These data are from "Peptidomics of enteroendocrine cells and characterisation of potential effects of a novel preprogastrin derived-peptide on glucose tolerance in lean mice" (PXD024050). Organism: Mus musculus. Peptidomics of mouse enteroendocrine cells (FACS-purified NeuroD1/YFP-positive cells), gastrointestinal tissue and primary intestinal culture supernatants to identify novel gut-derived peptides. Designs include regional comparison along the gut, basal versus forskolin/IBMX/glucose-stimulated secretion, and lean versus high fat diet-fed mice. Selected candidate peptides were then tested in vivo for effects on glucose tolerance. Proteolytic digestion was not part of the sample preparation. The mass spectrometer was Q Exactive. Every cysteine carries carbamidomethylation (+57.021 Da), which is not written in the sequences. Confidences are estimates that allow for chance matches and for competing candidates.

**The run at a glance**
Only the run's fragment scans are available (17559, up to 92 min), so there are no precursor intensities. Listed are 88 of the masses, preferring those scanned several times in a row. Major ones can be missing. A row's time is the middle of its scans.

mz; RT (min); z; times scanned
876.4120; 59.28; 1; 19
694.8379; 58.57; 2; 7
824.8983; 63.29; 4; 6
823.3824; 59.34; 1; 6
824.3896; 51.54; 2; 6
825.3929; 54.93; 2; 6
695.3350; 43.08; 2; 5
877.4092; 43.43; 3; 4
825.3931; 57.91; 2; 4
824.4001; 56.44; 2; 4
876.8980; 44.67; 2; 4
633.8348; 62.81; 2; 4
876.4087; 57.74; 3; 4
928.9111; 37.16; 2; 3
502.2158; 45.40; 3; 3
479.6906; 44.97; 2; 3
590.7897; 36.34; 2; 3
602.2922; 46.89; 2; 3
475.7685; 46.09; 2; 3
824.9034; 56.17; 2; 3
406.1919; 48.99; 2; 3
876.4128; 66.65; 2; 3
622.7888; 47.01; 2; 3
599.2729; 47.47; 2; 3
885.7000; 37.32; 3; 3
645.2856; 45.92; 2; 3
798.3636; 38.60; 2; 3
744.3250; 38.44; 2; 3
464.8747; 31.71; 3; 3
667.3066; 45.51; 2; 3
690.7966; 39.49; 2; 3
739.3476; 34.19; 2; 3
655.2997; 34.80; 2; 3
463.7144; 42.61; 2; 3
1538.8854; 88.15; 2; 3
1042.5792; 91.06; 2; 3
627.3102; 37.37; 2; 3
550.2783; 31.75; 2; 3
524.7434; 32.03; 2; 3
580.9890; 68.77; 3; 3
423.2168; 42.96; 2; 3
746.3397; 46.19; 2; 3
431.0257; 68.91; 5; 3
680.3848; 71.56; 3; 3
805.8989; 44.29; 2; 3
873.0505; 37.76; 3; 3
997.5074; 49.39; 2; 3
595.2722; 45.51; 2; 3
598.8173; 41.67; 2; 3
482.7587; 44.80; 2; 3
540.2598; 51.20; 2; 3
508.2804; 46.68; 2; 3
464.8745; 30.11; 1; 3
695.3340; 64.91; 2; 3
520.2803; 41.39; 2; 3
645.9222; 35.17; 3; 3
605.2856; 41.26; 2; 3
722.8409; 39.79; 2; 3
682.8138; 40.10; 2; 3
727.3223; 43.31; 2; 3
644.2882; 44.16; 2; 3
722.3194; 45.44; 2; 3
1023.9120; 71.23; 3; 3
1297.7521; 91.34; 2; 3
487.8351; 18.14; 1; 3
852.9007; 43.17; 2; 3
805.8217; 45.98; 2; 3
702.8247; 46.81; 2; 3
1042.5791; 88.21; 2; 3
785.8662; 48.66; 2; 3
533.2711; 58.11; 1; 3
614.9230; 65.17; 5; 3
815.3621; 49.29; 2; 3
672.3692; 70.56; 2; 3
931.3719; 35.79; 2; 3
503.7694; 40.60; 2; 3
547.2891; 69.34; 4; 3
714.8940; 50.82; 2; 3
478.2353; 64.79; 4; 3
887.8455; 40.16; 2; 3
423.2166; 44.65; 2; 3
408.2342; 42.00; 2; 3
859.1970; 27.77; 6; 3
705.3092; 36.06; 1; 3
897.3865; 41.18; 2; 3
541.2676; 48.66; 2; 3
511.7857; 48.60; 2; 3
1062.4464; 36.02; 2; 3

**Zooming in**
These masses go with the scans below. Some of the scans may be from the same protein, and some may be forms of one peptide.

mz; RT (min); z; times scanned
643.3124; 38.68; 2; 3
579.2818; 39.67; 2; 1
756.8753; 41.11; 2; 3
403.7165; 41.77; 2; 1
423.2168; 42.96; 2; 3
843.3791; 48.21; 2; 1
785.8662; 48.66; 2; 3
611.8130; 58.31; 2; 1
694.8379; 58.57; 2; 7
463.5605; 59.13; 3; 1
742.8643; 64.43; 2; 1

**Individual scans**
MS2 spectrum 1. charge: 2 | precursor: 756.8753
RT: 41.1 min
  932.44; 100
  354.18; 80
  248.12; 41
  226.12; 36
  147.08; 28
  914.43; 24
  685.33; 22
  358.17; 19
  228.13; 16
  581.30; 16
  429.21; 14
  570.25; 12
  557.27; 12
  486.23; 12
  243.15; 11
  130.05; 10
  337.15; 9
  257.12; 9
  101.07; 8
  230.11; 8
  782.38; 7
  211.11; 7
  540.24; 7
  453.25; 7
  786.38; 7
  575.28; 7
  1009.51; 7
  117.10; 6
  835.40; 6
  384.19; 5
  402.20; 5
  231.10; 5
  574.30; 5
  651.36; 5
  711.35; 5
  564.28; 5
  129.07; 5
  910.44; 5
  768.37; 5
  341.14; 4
First choice: VQPQQPPYAGAQTQ 99%
Ion assignments: imm. Q = 101.07; y1-H2O = 129.07; y1-NH3 = 130.05; y1 = 147.08; b2-NH3 = 211.11; int(QP) = 226.12; b2 = 228.13; y2-H2O = 230.11; y2-NH3 = 231.10; y2 = 248.12; int(QQ) = 257.12; int(QPQ) = 354.18; y3-H2O = 358.17; y4-H2O = 429.21; y5-H2O = 486.23; y6-H2O = 557.27; b5-NH3 = 564.28; y6 = 575.28; b5 = 581.30; int(PQQPPY) = 711.35; y8 = 835.40; y9-H2O = 914.43; y9 = 932.44; b9 = 1009.51

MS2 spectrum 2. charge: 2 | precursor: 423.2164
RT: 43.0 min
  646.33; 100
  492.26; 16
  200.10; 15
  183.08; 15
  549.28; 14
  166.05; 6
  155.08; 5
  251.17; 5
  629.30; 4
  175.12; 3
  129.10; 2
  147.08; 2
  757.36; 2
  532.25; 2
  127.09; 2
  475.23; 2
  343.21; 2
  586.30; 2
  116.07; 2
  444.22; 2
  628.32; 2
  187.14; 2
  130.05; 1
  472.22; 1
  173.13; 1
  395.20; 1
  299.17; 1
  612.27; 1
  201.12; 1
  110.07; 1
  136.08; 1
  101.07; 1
First choice: AQPGPGYR 95%
Ion assignments: imm. Q = 101.07; int(PG-CO) = 127.09; imm. Y = 136.08; int(PG) = 155.08; y1 = 175.12; b2-NH3 = 183.08; b2 = 200.10; y3 = 395.20; int(PGPGY) = 472.22; y4-NH3 = 475.23; y4 = 492.26; y5-NH3 = 532.25; y5 = 549.28; y6-NH3 = 629.30; y6 = 646.33; y7-NH3 = 757.36

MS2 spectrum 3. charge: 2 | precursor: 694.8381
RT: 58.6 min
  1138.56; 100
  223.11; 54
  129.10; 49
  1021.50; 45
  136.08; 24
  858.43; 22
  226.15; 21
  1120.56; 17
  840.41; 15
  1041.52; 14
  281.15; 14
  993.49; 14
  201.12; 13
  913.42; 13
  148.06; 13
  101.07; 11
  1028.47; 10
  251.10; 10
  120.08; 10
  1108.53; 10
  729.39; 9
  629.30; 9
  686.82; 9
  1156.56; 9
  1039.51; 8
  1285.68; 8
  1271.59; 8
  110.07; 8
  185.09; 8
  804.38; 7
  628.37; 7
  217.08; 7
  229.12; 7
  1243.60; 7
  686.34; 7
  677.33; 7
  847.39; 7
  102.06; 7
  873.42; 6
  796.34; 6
First choice: SYPKSNSSKEYV 99%
Ion assignments: imm. E = 102.06; imm. Y = 136.08; a2 = 223.11; int(PK) = 226.15; b2 = 251.10; y2 = 281.15; y8 = 913.42; y9 = 1041.52; b10 = 1108.53; y10-H2O = 1120.56; y10 = 1138.56; b11 = 1271.59

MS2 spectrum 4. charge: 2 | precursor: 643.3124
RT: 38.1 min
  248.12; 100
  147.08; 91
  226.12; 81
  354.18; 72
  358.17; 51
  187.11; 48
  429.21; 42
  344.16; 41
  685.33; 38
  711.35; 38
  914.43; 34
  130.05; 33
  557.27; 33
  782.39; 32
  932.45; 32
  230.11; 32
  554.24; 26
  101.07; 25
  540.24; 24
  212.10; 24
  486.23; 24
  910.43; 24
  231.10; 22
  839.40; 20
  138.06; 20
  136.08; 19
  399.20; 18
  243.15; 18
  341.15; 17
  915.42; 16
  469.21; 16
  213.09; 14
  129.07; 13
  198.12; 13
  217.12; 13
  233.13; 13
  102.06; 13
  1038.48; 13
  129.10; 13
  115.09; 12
Compared with scan 1, the neutral mass is about 227.13 Da lighter. Shared peaks include scan 1's y1, y2 and y9. Shifted by that mass: that scan's b5 to 354.18 (b3 here), b9 to 782.39 (b7 here).
First choice: PQQPPYAGAQTQ 99%
Ion assignments: imm. Q = 101.07; y1-H2O = 129.07; y1-NH3 = 130.05; imm. Y = 136.08; y1 = 147.08; a2 = 198.12; b2 = 226.12; y2-H2O = 230.11; y2-NH3 = 231.10; y2 = 248.12; b3 = 354.18; y3-H2O = 358.17; y4-H2O = 429.21; y5-H2O = 486.23; y6-H2O = 557.27; b6 = 711.35; b7 = 782.39; b8 = 839.40; b9 = 910.43; y9-H2O = 914.43; y9-NH3 = 915.42; y9 = 932.45

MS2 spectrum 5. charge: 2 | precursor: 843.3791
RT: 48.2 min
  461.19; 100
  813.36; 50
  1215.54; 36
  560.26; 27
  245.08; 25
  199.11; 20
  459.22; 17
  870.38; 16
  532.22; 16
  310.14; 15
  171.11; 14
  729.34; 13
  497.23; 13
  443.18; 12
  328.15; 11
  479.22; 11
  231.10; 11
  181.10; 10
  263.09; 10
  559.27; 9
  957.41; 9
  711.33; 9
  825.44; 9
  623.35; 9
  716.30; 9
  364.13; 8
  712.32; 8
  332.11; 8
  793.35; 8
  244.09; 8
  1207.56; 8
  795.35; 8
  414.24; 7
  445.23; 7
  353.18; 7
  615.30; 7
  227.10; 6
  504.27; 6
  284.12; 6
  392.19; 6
First choice: GLTDDQVSGPPSAPTED 99%
Ion assignments: b2 = 171.11; int(PT-H2O) = 181.10; int(PT) = 199.11; int(TE) = 231.10; int(DQ) = 244.09; y2-H2O = 245.08; y2 = 263.09; int(PTE-H2O) = 310.14; int(PTE) = 328.15; int(TDD) = 332.11; int(PPSA) = 353.18; y3 = 364.13; y4-H2O = 443.18; y4 = 461.19; y5 = 532.22; b7-H2O = 711.33; b7-NH3 = 712.32; y7 = 716.30; b7 = 729.34; y8-H2O = 795.35; y8 = 813.36; y9 = 870.38; y10 = 957.41; b13-H2O = 1207.56

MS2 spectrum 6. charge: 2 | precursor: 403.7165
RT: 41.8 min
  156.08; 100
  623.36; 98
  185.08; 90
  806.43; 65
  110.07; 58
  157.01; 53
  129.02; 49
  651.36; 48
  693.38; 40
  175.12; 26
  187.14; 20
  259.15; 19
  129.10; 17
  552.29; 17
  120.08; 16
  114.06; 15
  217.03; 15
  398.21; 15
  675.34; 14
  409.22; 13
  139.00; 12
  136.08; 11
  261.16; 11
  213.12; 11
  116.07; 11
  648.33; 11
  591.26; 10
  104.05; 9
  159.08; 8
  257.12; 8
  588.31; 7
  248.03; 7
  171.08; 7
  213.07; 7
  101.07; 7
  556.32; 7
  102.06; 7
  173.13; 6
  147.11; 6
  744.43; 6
First choice: (ac)-AGARPGVH 99%
Ion assignments: imm. H = 110.07; b1 = 114.06; y1 = 156.08; b2 = 171.08; b4 = 398.21; y4 = 409.22; b6 = 552.29; a7 = 623.36; b7 = 651.36; y7 = 693.38; p = 806.43

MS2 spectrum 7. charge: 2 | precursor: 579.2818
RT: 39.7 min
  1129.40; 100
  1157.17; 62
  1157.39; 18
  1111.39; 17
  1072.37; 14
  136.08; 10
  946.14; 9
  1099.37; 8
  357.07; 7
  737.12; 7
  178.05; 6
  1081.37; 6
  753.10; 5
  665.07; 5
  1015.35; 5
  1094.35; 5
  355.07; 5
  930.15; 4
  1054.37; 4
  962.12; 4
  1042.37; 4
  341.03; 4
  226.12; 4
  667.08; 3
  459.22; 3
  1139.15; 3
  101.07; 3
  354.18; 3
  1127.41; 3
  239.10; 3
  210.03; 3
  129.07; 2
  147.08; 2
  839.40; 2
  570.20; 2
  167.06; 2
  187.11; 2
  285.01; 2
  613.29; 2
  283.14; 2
First choice: unidentified

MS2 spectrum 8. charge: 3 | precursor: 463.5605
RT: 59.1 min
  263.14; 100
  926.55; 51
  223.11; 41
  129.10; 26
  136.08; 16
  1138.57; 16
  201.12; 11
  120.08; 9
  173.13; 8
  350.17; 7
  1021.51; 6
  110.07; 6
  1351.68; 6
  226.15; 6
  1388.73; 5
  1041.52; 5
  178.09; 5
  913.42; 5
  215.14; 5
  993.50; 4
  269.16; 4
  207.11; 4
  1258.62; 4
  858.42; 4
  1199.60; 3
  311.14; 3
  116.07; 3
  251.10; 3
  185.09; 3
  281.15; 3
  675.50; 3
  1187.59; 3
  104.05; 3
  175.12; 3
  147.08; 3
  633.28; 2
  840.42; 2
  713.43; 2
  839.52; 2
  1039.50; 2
The same neutral mass as scan 3, at another charge. Shared peaks include that scan's b2, y2, y8, y9 and y10.
First choice: SYPKSNSSKEYV 90%
Ion assignments: imm. Y = 136.08; a2 = 223.11; b2 = 251.10; y2-H2O = 263.14; y2 = 281.15; y8 = 913.42; y9 = 1041.52; y10 = 1138.57

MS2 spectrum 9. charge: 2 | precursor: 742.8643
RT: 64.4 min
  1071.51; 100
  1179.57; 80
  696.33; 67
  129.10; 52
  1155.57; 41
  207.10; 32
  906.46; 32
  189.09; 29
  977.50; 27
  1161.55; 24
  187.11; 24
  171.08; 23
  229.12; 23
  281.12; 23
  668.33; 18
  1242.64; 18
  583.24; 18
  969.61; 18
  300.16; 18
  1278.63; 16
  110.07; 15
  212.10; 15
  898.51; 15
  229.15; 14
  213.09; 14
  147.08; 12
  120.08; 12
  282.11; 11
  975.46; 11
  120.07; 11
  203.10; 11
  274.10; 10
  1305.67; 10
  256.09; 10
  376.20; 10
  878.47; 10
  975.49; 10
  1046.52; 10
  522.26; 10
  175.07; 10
First choice: SSGDVHLPIASDVST 99%
Ion assignments: imm. H = 110.07; y1 = 120.07; a2 = 147.08; b2 = 175.07; int(VS) = 187.11; y2-H2O = 189.09; y2 = 207.10; int(ASD-H2O) = 256.09; int(ASD) = 274.10; b6 = 583.24; a7 = 668.33; b7 = 696.33; a9 = 878.47; b9 = 906.46; b10 = 977.50; b11-H2O = 1046.52; b12-H2O = 1161.55; b12 = 1179.57; b13 = 1278.63

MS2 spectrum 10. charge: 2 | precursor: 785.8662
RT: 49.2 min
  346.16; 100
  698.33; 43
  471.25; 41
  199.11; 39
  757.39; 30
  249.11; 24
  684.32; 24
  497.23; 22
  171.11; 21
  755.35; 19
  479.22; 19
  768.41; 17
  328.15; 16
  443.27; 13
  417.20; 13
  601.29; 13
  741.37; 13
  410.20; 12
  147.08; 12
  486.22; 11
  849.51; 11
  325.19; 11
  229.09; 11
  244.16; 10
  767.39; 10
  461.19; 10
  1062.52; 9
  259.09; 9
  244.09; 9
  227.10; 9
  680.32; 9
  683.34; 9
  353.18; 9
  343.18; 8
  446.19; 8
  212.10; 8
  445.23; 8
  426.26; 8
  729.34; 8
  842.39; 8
Against scan 5, the neutral mass is about 115.03 Da lighter. Shared peaks include that scan's b2 and b7. Shifted by that mass: scan 5's y3 to 249.11 (y2 here), y4 to 346.16 (y3 here), y5 to 417.20 (y4 here), y7 to 601.29 (y6 here), y8 to 698.33 (y7 here).
First choice: GLTDDQVSGPPSAPTE 99%
Ion assignments: b2 = 171.11; int(PT) = 199.11; int(DQ) = 244.09; a3 = 244.16; y2 = 249.11; y3-H2O = 328.15; y3 = 346.16; int(PPSA) = 353.18; y4 = 417.20; y5-H2O = 486.22; y6 = 601.29; y7-H2O = 680.32; y7 = 698.33; b7 = 729.34; y8 = 755.35; y9 = 842.39

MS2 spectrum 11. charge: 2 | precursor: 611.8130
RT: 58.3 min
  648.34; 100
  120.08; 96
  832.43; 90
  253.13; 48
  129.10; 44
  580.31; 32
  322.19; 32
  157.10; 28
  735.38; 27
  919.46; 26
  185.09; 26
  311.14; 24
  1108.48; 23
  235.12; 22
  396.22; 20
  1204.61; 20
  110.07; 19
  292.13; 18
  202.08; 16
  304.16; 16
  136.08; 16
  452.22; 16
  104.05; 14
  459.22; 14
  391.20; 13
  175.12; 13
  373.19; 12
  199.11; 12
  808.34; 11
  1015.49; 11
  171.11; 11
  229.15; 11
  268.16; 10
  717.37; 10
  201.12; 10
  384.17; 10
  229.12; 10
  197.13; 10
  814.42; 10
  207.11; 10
First choice: VGFSPSPVAQPH 99%
Ion assignments: imm. H = 110.07; imm. F = 120.08; a2 = 129.10; b2 = 157.10; int(VA) = 171.11; int(SP) = 185.09; int(PV) = 197.13; y2-H2O = 235.12; y2 = 253.13; int(PVA) = 268.16; int(GFS) = 292.13; b3 = 304.16; b4-H2O = 373.19; b4 = 391.20; int(PVAQ) = 396.22; y4 = 452.22; int(PSPVAQ) = 580.31; y6 = 648.34; y7 = 735.38; y8-H2O = 814.42; y8 = 832.43; y9 = 919.46

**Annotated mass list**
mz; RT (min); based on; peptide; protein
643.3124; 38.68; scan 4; PQQPPYAGAQTQ; Tfg
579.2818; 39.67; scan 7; unlabelled; -
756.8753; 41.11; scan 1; VQPQQPPYAGAQTQ; Tfg
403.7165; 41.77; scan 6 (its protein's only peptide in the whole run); (ac)-AGARPGVH; Plcb3 (rests on one peptide)
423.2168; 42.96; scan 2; AQPGPGYR; Tfg
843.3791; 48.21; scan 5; GLTDDQVSGPPSAPTED; Tfg
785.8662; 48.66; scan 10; GLTDDQVSGPPSAPTE; Tfg
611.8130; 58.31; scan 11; VGFSPSPVAQPH; Picalm
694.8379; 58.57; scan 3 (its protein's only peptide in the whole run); SYPKSNSSKEYV; Cldn7 (rests on one peptide)
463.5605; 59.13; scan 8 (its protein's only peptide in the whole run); SYPKSNSSKEYV; Cldn7 (rests on one peptide)
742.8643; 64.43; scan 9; SSGDVHLPIASDVST; Picalm

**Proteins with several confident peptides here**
- Scans 1, 2, 4, 5 and 10: 5 peptides of TFG protein (Tfg, Q9Z1A1). These scans cover residues 187-203, 222-235 and 390-397 of its 397 residues.
- Scans 9 and 11: 2 peptides of Phosphatidylinositol-binding clathrin assembly protein (Picalm, Q7M6Y3). These scans cover residues 443-457 and 469-480 of its 660 residues.